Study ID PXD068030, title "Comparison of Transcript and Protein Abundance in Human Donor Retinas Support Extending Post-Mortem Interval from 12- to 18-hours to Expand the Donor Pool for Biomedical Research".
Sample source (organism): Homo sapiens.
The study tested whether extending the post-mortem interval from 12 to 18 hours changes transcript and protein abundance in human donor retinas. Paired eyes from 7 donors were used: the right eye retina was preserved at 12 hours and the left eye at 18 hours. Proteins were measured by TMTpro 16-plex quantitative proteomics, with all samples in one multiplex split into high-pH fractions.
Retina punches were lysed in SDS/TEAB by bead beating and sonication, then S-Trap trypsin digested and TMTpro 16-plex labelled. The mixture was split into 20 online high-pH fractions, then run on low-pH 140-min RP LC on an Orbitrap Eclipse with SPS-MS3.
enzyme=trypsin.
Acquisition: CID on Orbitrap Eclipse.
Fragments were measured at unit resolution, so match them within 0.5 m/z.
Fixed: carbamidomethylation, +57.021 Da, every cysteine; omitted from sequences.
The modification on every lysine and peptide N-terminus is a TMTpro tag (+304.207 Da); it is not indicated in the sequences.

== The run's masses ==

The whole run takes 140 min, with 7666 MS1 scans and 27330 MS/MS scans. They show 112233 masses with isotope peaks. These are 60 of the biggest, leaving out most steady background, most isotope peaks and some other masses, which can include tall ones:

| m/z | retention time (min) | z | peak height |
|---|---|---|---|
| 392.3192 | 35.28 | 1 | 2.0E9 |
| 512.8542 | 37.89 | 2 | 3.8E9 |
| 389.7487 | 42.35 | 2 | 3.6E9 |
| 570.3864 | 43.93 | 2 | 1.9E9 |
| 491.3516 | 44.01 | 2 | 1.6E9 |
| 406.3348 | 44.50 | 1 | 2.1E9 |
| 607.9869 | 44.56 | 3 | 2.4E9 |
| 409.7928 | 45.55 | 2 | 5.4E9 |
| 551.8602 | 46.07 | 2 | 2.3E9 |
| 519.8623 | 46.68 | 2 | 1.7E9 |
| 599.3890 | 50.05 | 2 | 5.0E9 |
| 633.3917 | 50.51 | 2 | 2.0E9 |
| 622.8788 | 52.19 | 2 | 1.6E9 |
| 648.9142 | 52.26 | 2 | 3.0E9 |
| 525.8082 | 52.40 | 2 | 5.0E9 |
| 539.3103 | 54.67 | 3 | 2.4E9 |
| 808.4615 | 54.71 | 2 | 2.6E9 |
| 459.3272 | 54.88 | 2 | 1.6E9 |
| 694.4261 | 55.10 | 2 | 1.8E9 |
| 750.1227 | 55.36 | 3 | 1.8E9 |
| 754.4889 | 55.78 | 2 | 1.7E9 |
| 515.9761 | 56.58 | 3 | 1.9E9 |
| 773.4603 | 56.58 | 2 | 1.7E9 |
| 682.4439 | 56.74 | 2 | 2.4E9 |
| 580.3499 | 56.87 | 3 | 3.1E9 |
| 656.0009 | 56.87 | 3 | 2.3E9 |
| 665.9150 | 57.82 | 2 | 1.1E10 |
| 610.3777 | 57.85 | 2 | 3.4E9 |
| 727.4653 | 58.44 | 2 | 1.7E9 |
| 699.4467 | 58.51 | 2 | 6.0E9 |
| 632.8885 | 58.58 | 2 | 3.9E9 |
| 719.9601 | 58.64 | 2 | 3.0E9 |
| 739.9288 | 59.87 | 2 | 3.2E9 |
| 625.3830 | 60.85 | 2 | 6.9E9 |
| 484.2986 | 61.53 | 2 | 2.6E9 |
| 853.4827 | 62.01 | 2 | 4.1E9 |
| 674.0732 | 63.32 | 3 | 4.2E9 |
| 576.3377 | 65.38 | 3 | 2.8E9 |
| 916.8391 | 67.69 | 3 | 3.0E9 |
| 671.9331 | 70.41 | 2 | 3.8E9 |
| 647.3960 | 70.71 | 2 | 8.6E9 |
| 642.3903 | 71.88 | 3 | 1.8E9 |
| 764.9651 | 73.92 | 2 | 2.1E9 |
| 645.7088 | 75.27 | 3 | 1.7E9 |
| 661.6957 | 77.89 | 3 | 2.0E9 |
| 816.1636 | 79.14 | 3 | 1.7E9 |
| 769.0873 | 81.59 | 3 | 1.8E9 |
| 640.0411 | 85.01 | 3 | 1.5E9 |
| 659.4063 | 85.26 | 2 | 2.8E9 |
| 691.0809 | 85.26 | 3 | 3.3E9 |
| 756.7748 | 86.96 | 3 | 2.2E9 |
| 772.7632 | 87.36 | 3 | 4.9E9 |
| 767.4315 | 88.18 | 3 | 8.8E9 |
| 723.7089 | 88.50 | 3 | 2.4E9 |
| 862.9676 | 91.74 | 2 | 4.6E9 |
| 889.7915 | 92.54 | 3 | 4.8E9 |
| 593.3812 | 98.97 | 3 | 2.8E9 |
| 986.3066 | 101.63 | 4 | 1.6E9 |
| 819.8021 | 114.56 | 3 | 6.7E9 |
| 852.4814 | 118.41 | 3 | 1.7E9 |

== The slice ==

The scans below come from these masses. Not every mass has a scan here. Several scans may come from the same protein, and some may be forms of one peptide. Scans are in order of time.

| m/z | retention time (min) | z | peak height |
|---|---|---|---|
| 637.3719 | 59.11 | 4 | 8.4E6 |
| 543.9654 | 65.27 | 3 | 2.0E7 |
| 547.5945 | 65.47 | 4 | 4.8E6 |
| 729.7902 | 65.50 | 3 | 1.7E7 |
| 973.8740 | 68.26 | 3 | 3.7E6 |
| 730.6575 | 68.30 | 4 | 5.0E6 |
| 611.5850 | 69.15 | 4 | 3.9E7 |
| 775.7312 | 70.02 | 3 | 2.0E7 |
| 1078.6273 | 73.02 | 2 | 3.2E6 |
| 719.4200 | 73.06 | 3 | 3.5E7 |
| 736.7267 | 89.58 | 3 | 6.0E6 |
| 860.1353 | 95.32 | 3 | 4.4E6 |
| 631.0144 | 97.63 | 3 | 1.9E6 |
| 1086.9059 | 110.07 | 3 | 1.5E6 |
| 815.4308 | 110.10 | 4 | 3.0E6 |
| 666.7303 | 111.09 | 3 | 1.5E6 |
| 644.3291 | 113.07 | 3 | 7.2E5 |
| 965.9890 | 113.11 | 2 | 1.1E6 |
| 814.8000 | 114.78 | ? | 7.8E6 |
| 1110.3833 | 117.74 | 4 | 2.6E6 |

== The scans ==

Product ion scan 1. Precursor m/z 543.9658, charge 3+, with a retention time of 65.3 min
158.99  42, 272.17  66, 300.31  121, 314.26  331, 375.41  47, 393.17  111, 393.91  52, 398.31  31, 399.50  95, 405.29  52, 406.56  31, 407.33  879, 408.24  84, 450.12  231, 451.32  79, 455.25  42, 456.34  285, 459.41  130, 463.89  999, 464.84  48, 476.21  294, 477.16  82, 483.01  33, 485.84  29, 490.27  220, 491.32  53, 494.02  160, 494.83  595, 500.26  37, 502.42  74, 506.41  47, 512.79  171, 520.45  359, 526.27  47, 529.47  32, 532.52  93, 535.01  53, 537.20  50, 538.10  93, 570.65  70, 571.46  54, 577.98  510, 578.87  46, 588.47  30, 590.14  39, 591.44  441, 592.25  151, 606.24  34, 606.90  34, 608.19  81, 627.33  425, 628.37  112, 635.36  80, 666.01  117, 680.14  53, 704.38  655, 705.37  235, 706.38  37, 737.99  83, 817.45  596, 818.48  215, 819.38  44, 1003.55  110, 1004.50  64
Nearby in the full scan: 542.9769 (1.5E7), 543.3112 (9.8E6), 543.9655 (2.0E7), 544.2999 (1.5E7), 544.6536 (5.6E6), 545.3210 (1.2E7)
Peak labels:
| m/z | ion |
|---|---|
| 272.17 | y2 +PR |
| 476.21 | y4 +GF |
| 591.44 | y5 +D |
| 704.38 | y6 +L |
| 817.45 | y7 +L |
| 1003.55 | y8 +W |
| 502.42 | y8^2+ |
| 490.27 | b2 +GQ |
| 627.33 | b3 +H |
| 314.26 | b3^2+ |
| 407.33 | b4^2+ +W |
| 463.89 | b5^2+ +L |
| 520.45 | b6^2+ +L |
| 577.98 | b7^2+ +D |
| 606.24 | b8^2+ +G |
| 538.10 | prec-H2O^3+ |
| 158.99 | imm(W) |
| 477.16 | y4 iso1 |
| 491.32 | b2 iso1 |
| 592.25 | y5 iso1 |
| 628.37 | b3 iso1 |
| 705.37 | y6 iso1 |
| 818.48 | y7 iso1 |
| 1004.50 | y8 iso1 |
Candidate: GQHWLLDGFPR (high)
Protein: Adenylate kinase 4, mitochondrial (AK4, P27144)

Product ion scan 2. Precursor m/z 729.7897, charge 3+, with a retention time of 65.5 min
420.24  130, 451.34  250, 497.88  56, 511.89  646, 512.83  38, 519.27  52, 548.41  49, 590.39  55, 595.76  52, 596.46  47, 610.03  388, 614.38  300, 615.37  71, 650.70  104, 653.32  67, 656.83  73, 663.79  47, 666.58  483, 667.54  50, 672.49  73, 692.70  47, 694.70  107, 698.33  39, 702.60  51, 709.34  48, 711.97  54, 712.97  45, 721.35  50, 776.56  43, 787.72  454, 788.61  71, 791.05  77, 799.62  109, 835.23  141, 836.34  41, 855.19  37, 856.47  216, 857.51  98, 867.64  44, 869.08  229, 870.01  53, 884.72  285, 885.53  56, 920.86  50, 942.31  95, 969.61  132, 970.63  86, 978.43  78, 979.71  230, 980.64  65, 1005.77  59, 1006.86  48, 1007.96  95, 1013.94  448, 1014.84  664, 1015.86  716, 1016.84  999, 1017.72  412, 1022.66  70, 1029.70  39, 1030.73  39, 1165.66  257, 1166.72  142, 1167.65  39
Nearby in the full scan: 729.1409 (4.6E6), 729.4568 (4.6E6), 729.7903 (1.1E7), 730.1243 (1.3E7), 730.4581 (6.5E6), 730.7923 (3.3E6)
Peak labels:
| m/z | ion |
|---|---|
| 451.34 | y1 +K |
| 614.38 | y2 +Y |
| 856.47 | y4 +EL |
| 969.61 | y5 +I |
| 1165.66 | y7 +PV |
| 799.62 | y8^2+ +K |
| 835.23 | y9^2+ +A |
| 884.72 | y10^2+ +V |
| 420.24 | b1 +D |
| 519.27 | b2 +V |
| 590.39 | b3 +A |
| 1022.66 | b4 +K |
| 511.89 | b4^2+ |
| 610.03 | b6^2+ +PV |
| 666.58 | b7^2+ +I |
| 787.72 | b9^2+ +EL |
| 869.08 | b10^2+ +Y |
| 615.37 | y2 iso1 |
| 857.51 | y4 iso1 |
| 970.63 | y5 iso1 |
| 1166.72 | y7 iso1 |
Candidate: DVAKPVIELYK (high)
Protein: Adenylate kinase 4, mitochondrial (AK4, P27144)

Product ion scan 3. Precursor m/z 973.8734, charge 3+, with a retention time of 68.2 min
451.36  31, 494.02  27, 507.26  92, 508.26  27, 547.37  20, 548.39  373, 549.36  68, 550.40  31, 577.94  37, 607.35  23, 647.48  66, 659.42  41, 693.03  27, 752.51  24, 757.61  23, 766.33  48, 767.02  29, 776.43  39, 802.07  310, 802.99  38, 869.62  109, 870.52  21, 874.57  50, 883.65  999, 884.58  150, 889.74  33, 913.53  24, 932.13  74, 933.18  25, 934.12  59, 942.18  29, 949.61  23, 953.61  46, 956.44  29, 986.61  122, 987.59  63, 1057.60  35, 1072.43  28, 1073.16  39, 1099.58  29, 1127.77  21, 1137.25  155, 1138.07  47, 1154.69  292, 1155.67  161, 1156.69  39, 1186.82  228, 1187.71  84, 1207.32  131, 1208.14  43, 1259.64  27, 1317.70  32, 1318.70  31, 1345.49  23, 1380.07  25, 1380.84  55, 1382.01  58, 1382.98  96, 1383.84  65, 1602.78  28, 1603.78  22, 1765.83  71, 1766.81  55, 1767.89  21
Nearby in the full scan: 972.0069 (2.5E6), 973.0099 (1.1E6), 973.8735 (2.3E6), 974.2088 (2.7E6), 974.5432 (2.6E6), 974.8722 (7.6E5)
Peak labels:
| m/z | ion |
|---|---|
| 451.36 | y1 +K |
| 548.39 | y2 +P |
| 647.48 | y3 +V |
| 776.43 | y4 +E |
| 986.61 | y6 +PL |
| 1057.60 | y7 +A |
| 1154.69 | y8 +P |
| 577.94 | y8^2+ |
| 1317.70 | y9 +Y |
| 659.42 | y9^2+ |
| 1207.32 | y16^2+ |
| 507.26 | b2 +SN[Deamidated] |
| 1099.58 | b4 +CK |
| 693.03 | b7^2+ +PST |
| 1602.78 | b9 +FA |
| 802.07 | b9^2+ |
| 1765.83 | b10 +Y |
| 883.65 | b10^2+ |
| 932.13 | b11^2+ +P |
| 1137.25 | b15^2+ |
| 1186.82 | b16^2+ +V |
| 508.26 | b2 iso1 |
| 549.36 | y2 iso1 |
| 987.59 | y6 iso1 |
| 1155.67 | y8 iso1 |
| 1318.70 | y9 iso1 |
| 1603.78 | b9 iso1 |
| 1766.81 | b10 iso1 |
Candidate: SN[Deamidated]CKPSTFAYPAPLEVPK (high)
Protein: 26S proteasome non-ATPase regulatory subunit 1 (PSMD1, Q99460)

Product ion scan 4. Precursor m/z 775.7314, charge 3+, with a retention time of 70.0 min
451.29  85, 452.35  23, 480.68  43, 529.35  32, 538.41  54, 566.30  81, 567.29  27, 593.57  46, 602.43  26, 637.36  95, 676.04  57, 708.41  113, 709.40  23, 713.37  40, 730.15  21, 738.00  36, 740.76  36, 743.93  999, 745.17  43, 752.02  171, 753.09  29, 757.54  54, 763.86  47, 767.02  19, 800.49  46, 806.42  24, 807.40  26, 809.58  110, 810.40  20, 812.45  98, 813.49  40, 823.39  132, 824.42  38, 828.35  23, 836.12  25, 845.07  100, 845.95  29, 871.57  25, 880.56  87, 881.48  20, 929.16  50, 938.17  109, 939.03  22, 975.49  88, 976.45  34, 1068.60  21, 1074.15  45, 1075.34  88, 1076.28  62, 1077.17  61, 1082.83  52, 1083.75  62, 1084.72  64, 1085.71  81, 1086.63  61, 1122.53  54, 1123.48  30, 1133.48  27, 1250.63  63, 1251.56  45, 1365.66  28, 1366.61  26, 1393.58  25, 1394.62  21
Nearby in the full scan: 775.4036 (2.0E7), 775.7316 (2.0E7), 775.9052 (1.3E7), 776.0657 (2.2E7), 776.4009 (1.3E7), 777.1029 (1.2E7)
Peak labels:
| m/z | ion |
|---|---|
| 451.29 | y1 +K |
| 637.36 | y3 +AD |
| 708.41 | y4 +A |
| 823.39 | y5 +D |
| 480.68 | y6^2+ +H |
| 602.43 | y8^2+ +QN[Deamidated] |
| 676.04 | y9^2+ +F |
| 757.54 | y10^2+ +Y |
| 713.37 | b4 |
| 812.45 | b5 +V |
| 975.49 | b6 +Y |
| 1122.53 | b7 +F |
| 1250.63 | b8 +Q |
| 1365.66 | b9 +N[Deamidated] |
| 752.02 | b10^2+ +H |
| 809.58 | b11^2+ +D |
| 845.07 | b12^2+ +A |
| 938.17 | b14^2+ +AD |
| 806.42 | y5-NH3 |
| 566.30 | y2 or b3 |
| 880.56 | y12^2+ or b13^2+ |
| 452.35 | y1 iso1 |
| 709.40 | y4 iso1 |
| 813.49 | b5 iso1 |
| 824.42 | y5 iso1 |
| 976.45 | b6 iso1 |
| 1123.48 | b7 iso1 |
| 1251.56 | b8 iso1 |
| 1366.61 | b9 iso1 |
Candidate: GFGFVYFQN[Deamidated]HDAADK (fairly high); or GFGFVYFQ[Deamidated]NHDAADK (very low)
Same sequence; the site is what is uncertain.
Protein: Heterogeneous nuclear ribonucleoprotein A0 (HNRNPA0, Q13151)

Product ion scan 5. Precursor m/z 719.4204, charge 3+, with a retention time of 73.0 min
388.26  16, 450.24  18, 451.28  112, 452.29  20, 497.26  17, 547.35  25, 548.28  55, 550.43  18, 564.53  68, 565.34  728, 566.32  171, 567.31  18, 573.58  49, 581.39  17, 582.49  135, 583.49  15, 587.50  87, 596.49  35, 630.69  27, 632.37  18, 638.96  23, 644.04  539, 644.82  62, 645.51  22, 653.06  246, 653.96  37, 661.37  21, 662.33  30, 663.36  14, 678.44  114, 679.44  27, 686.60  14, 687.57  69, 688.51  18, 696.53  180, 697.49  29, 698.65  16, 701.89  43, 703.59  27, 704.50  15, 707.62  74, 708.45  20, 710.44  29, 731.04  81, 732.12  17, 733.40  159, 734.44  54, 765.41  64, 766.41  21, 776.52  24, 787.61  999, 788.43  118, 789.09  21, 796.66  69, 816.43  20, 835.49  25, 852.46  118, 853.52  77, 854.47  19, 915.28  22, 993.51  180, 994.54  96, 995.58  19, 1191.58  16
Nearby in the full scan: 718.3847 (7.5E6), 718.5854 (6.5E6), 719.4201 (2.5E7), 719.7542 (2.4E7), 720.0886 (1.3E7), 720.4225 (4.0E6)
Peak labels:
| m/z | ion |
|---|---|
| 451.28 | y1 +K |
| 565.34 | y2 +N |
| 678.44 | y3 +I |
| 765.41 | y4 +S |
| 852.46 | y5 +S |
| 582.49 | y8^2+ +PTI |
| 632.37 | b3 +VDL |
| 733.40 | b4 +T |
| 993.51 | b6 +PY |
| 1191.58 | b8 +PT |
| 596.49 | b8^2+ |
| 653.06 | b9^2+ +I |
| 696.53 | b10^2+ +S |
| 796.66 | b12^2+ +SI |
| 547.35 | y2-H2O |
| 548.28 | y2-NH3 |
| 661.37 | y3-NH3 |
| 835.49 | y5-NH3 |
| 587.50 | b8-H2O^2+ |
| 644.04 | b9-H2O^2+ |
| 731.04 | b11-H2O^2+ |
| 787.61 | b12-H2O^2+ |
| 452.29 | y1 iso1 |
| 566.32 | y2 iso1 |
| 679.44 | y3 iso1 |
| 734.44 | b4 iso1 |
| 766.41 | y4 iso1 |
| 994.54 | b6 iso1 |
Candidate: VDLTPYPTISSINK (high)
Protein: Maleylacetoacetate isomerase (GSTZ1, O43708)

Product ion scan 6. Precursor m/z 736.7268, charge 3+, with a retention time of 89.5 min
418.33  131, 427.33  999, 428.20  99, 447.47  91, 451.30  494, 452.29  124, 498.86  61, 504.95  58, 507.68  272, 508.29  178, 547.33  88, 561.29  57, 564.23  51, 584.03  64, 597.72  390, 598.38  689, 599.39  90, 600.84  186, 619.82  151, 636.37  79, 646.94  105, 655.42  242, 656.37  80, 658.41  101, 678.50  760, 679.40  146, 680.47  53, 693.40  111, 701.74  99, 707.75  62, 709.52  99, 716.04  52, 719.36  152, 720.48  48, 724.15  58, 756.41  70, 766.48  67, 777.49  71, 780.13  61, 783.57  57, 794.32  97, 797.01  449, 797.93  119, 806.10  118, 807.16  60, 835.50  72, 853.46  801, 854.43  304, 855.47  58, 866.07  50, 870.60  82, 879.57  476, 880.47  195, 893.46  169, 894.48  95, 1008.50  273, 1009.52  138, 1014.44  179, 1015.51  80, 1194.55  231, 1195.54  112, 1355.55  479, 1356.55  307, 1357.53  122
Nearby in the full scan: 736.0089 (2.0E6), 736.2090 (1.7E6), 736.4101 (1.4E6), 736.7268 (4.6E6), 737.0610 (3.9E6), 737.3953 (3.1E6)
Peak labels: no ion series assigned
Candidate: no confident match

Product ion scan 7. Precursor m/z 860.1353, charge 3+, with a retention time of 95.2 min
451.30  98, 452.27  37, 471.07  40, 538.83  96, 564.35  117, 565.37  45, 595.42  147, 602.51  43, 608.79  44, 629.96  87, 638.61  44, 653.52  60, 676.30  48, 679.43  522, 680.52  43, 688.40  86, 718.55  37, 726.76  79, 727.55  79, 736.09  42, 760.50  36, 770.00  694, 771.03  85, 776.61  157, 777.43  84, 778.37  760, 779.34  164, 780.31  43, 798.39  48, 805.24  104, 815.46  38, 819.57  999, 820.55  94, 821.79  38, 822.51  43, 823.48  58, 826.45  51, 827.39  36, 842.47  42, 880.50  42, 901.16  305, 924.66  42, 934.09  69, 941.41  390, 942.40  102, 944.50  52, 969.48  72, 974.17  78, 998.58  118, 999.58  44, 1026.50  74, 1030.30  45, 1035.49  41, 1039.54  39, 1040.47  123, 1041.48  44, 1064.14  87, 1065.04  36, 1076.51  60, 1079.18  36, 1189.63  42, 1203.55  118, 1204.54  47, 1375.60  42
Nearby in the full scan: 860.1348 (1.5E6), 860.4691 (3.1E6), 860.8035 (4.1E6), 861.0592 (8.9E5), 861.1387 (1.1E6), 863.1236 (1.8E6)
Peak labels:
| m/z | ion |
|---|---|
| 451.30 | y1 +K |
| 778.37 | y4 +PDD |
| 941.41 | y5 +Y |
| 1040.47 | y6 +V |
| 1203.55 | y7 +Y |
| 676.30 | b3 +EEI |
| 823.48 | b4 +F |
| 880.50 | b5 +G |
| 1076.51 | b7 +PV |
| 538.83 | b7^2+ |
| 1189.63 | b8 +L |
| 595.42 | b8^2+ |
| 688.40 | b10^2+ +SV |
| 770.00 | b11^2+ +Y |
| 819.57 | b12^2+ +V |
| 901.16 | b13^2+ +Y |
| 1064.14 | y16-H2O^2+ |
| 629.96 | b9-H2O^2+ |
| 679.43 | b10-H2O^2+ |
| 452.27 | y1 iso1 |
| 779.34 | y4 iso1 |
| 942.40 | y5 iso1 |
| 1041.48 | y6 iso1 |
| 1204.54 | y7 iso1 |
Candidate: EEIFGPVLSVYVYPDDK (high)
Protein: Delta-1-pyrroline-5-carboxylate dehydrogenase, mitochondrial (ALDH4A1, P30038)

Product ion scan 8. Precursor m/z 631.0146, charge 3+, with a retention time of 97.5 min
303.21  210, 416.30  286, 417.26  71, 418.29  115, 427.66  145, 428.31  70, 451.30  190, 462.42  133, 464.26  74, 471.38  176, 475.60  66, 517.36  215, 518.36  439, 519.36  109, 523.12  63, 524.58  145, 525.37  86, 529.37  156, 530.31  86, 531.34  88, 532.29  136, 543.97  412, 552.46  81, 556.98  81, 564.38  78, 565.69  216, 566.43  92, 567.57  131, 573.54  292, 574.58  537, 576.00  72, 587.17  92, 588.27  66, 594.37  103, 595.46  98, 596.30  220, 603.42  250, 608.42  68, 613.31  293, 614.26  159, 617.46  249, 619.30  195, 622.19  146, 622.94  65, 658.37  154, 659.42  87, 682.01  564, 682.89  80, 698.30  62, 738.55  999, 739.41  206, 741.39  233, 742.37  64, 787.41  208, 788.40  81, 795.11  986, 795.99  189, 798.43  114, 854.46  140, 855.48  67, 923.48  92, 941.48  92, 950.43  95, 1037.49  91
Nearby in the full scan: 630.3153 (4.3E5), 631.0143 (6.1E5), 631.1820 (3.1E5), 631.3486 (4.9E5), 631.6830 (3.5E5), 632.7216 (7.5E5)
Peak labels:
| m/z | ion |
|---|---|
| 303.21 | y2 +QR |
| 416.30 | y3 +L |
| 529.37 | y4 +L |
| 658.37 | y5 +E |
| 787.41 | y6 +E |
| 950.43 | y7 +Y |
| 1037.49 | y8 +S |
| 576.00 | y9^2+ +L |
| 594.37 | b3 +AAF |
| 741.39 | b4 +F |
| 854.46 | b5 +L |
| 941.48 | b6 +S |
| 471.38 | b6^2+ |
| 617.46 | b8^2+ +YE |
| 682.01 | b9^2+ +E |
| 738.55 | b10^2+ +L |
| 795.11 | b11^2+ +L |
| 462.42 | b6-H2O^2+ |
| 543.97 | b7-H2O^2+ |
| 608.42 | b8-H2O^2+ |
| 566.43 | a3 |
| 417.26 | y3 iso1 |
| 659.42 | y5 iso1 |
| 742.37 | b4 iso1 |
| 788.40 | y6 iso1 |
| 855.48 | b5 iso1 |
Candidate: AAFFLSYEELLQR (fairly high)
Protein: Inter-alpha-trypsin inhibitor heavy chain H5 (ITIH5, Q86UX2)

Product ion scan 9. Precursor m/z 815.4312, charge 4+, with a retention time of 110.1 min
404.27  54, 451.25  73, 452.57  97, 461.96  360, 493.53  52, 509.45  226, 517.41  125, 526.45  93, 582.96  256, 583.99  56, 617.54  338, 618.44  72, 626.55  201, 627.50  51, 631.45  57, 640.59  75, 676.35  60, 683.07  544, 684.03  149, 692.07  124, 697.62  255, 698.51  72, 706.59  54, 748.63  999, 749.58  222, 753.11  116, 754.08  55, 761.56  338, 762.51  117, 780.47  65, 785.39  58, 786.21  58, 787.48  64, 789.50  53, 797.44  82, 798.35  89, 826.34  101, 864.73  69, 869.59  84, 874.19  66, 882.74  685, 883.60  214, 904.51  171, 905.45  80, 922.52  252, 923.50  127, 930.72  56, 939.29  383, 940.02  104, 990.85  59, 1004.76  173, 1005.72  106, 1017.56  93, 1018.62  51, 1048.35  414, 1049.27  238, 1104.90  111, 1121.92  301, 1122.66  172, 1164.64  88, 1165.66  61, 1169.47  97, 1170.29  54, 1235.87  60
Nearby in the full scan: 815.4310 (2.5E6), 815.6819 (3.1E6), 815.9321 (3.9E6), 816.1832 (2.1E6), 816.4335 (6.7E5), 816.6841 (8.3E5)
Peak labels:
| m/z | ion |
|---|---|
| 631.45 | y5 |
| 922.52 | y8 +PGH |
| 461.96 | y8^2+ |
| 526.45 | y9^2+ +E |
| 697.62 | y12^2+ +NDL |
| 761.56 | y13^2+ +Q |
| 826.34 | y14^2+ +E |
| 882.74 | y15^2+ +L |
| 939.29 | y16^2+ +L |
| 1004.76 | y17^2+ +M |
| 1121.92 | y19^2+ +FS |
| 1235.87 | y21^2+ +DL |
| 404.27 | b1 +V |
| 676.35 | b4 +QSG |
| 789.50 | b5 +L |
| 1017.56 | b7 +DL |
| 692.07 | b10^2+ +FSM |
| 869.59 | b13^2+ +LLE |
| 1104.90 | b17^2+ |
| 626.55 | y16^3+ or b9^2+ |
| 904.51 | b6 or y8-H2O |
| 1048.35 | y18^2+ or b16^2+ |
| 1164.64 | y10 or b8 |
| 923.50 | y8 iso1 |
| 1018.62 | b7 iso1 |
Candidate: VQSGLDLFSMLLEQNDLEPGHTELLR (high)
Protein: FAS-associated death domain protein (FADD, Q13158)

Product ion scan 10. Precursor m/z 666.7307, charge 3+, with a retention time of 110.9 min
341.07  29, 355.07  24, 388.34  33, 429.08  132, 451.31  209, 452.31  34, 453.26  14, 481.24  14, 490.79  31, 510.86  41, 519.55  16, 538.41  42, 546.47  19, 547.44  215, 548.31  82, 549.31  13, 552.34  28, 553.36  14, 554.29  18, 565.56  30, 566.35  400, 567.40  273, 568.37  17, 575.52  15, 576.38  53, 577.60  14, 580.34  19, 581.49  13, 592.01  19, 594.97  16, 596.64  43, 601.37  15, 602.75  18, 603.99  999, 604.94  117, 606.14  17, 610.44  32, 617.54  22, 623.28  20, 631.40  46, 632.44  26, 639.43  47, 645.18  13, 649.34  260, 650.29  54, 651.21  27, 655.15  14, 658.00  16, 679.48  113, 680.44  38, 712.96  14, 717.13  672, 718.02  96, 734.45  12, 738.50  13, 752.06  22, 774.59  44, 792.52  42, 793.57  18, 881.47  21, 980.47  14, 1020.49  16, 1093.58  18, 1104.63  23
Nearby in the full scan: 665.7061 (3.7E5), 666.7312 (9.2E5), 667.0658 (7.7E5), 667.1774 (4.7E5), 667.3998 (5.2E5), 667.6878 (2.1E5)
Peak labels:
| m/z | ion |
|---|---|
| 451.31 | y1 +K |
| 566.35 | y2 +D |
| 679.48 | y3 +L |
| 792.52 | y4 +L |
| 490.79 | b6^2+ |
| 547.44 | b7^2+ +L |
| 603.99 | b8^2+ +L |
| 717.13 | b10^2+ +LL |
| 538.41 | b7-H2O^2+ |
| 452.31 | y1 iso1 |
| 680.44 | y3 iso1 |
| 793.57 | y4 iso1 |
Candidate: NAVDEFLLLLDK (high)
Protein: Mucosa-associated lymphoid tissue lymphoma translocation protein 1 (MALT1, Q9UDY8)

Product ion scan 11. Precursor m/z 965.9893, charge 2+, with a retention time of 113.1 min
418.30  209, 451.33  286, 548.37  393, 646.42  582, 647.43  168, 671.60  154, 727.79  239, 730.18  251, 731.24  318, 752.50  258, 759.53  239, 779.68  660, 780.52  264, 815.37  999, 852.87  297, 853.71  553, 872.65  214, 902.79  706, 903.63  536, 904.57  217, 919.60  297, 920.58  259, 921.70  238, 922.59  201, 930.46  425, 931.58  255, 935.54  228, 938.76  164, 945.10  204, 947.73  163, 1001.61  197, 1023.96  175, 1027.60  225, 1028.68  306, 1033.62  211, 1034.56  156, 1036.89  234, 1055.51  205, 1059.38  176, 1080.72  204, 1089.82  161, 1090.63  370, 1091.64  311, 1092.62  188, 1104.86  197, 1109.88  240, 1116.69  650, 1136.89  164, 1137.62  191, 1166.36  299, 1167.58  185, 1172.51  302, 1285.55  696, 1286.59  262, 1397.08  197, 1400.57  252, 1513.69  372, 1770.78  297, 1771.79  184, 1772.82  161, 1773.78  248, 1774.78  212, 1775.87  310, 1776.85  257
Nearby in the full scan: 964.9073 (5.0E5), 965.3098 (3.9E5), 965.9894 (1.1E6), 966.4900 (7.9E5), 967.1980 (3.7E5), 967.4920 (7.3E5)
Peak labels:
| m/z | ion |
|---|---|
| 815.37 | y5 |
| 930.46 | y6 +D |
| 1059.38 | y7 +E |
| 1172.51 | y8 +L |
| 1285.55 | y9 +I |
| 1400.57 | y10 +D |
| 1513.69 | y11 +L |
| 418.30 | b1 +L |
| 646.42 | b3 +LD |
| 759.53 | b4 +I |
| 872.65 | b5 +L |
| 1001.61 | b6 +E |
| 1116.69 | b7 +D |
| 647.43 | b3 iso1 |
| 931.58 | y6 iso1 |
| 1286.59 | y9 iso1 |
Candidate: LLDILEDYCMWR (high)
Protein: SWI/SNF-related matrix-associated actin-dependent regulator of chromatin subfamily A member 1 (SMARCA1, P28370)

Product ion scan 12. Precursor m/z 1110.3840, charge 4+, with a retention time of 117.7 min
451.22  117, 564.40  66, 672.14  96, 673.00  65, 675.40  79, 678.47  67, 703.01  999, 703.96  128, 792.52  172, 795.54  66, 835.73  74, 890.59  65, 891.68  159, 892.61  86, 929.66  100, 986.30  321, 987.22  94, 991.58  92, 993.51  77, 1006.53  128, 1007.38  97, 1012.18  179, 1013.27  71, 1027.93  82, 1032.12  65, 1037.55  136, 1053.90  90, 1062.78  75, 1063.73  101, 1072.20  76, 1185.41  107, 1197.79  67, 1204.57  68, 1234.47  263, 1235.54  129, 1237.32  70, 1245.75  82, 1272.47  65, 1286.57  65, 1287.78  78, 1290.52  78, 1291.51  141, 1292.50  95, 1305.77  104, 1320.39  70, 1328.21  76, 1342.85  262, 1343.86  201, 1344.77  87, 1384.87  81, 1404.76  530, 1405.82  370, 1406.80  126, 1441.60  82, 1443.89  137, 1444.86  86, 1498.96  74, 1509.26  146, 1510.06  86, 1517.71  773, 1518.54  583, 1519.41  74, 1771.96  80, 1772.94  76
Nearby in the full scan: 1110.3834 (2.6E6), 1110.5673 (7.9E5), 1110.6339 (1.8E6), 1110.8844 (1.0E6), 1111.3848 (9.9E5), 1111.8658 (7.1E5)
Peak labels:
| m/z | ion |
|---|---|
| 451.22 | y1 +K |
| 564.40 | y2 +L |
| 678.47 | y3 +N |
| 792.52 | y4 +N |
| 891.68 | y5 +V |
| 1245.75 | y8 +QIL |
| 1342.85 | y9 +P |
| 672.14 | y9^2+ |
| 1443.89 | y10 +T |
| 835.73 | y12^2+ +IL |
| 1234.47 | y19^2+ |
| 1517.71 | y24^2+ |
| 675.40 | b4 |
| 890.59 | b7 +SGA |
| 991.58 | b8 +T |
| 1062.78 | b9 +A |
| 1305.77 | b11 +EN |
| 1404.76 | b12 +V |
| 703.01 | b12^2+ |
| 929.66 | b16^2+ |
| 986.30 | b17^2+ +I |
| 1328.21 | b23^2+ |
| 1384.87 | b24^2+ +I |
| 1441.60 | b25^2+ +I |
| 1287.78 | b11-H2O |
| 892.61 | y5 iso1 |
| 1343.86 | y9 iso1 |
| 1405.82 | b12 iso1 |
| 1444.86 | y10 iso1 |
Candidate: VTGISGATAENVPVEQIVENNDIIILTPQILVNNLK at M+1 (fairly high)
Protein: Antiviral innate immune response receptor RIG-I (RIGI, O95786)

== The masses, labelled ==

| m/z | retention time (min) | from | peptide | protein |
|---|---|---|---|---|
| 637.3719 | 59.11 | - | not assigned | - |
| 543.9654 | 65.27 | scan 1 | GQHWLLDGFPR | AK4 |
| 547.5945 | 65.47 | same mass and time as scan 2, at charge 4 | DVAKPVIELYK | AK4 |
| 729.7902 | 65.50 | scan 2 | DVAKPVIELYK | AK4 |
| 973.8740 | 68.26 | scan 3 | SN[Deamidated]CKPSTFAYPAPLEVPK | PSMD1 |
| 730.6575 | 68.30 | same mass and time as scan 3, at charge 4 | SN[Deamidated]CKPSTFAYPAPLEVPK | PSMD1 |
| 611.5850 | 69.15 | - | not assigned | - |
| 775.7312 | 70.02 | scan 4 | GFGFVYFQN[Deamidated]HDAADK (site uncertain) | HNRNPA0 |
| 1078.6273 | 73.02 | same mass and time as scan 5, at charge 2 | VDLTPYPTISSINK | GSTZ1 |
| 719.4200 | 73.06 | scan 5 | VDLTPYPTISSINK | GSTZ1 |
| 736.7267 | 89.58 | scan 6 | not assigned | - |
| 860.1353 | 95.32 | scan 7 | EEIFGPVLSVYVYPDDK | ALDH4A1 |
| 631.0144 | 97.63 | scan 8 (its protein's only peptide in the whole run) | AAFFLSYEELLQR | ITIH5 (rests on one peptide) |
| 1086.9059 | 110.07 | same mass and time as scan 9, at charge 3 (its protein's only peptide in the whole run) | VQSGLDLFSMLLEQNDLEPGHTELLR | FADD (rests on one peptide) |
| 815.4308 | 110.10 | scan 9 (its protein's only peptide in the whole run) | VQSGLDLFSMLLEQNDLEPGHTELLR | FADD (rests on one peptide) |
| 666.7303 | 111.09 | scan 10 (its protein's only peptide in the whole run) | NAVDEFLLLLDK | MALT1 (rests on one peptide) |
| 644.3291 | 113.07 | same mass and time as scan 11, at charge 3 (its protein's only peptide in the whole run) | LLDILEDYCMWR | SMARCA1 (rests on one peptide) |
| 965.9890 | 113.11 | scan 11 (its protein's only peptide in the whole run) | LLDILEDYCMWR | SMARCA1 (rests on one peptide) |
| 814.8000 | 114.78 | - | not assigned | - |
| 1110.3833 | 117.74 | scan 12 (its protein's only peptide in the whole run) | VTGISGATAENVPVEQIVENNDIIILTPQILVNNLK at M+1 | RIGI (rests on one peptide) |

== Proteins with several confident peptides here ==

- Scans 1 and 2: 2 peptides of Adenylate kinase 4, mitochondrial (AK4, P27144). These scans cover residues 82-92 and 176-186 of its 223 residues.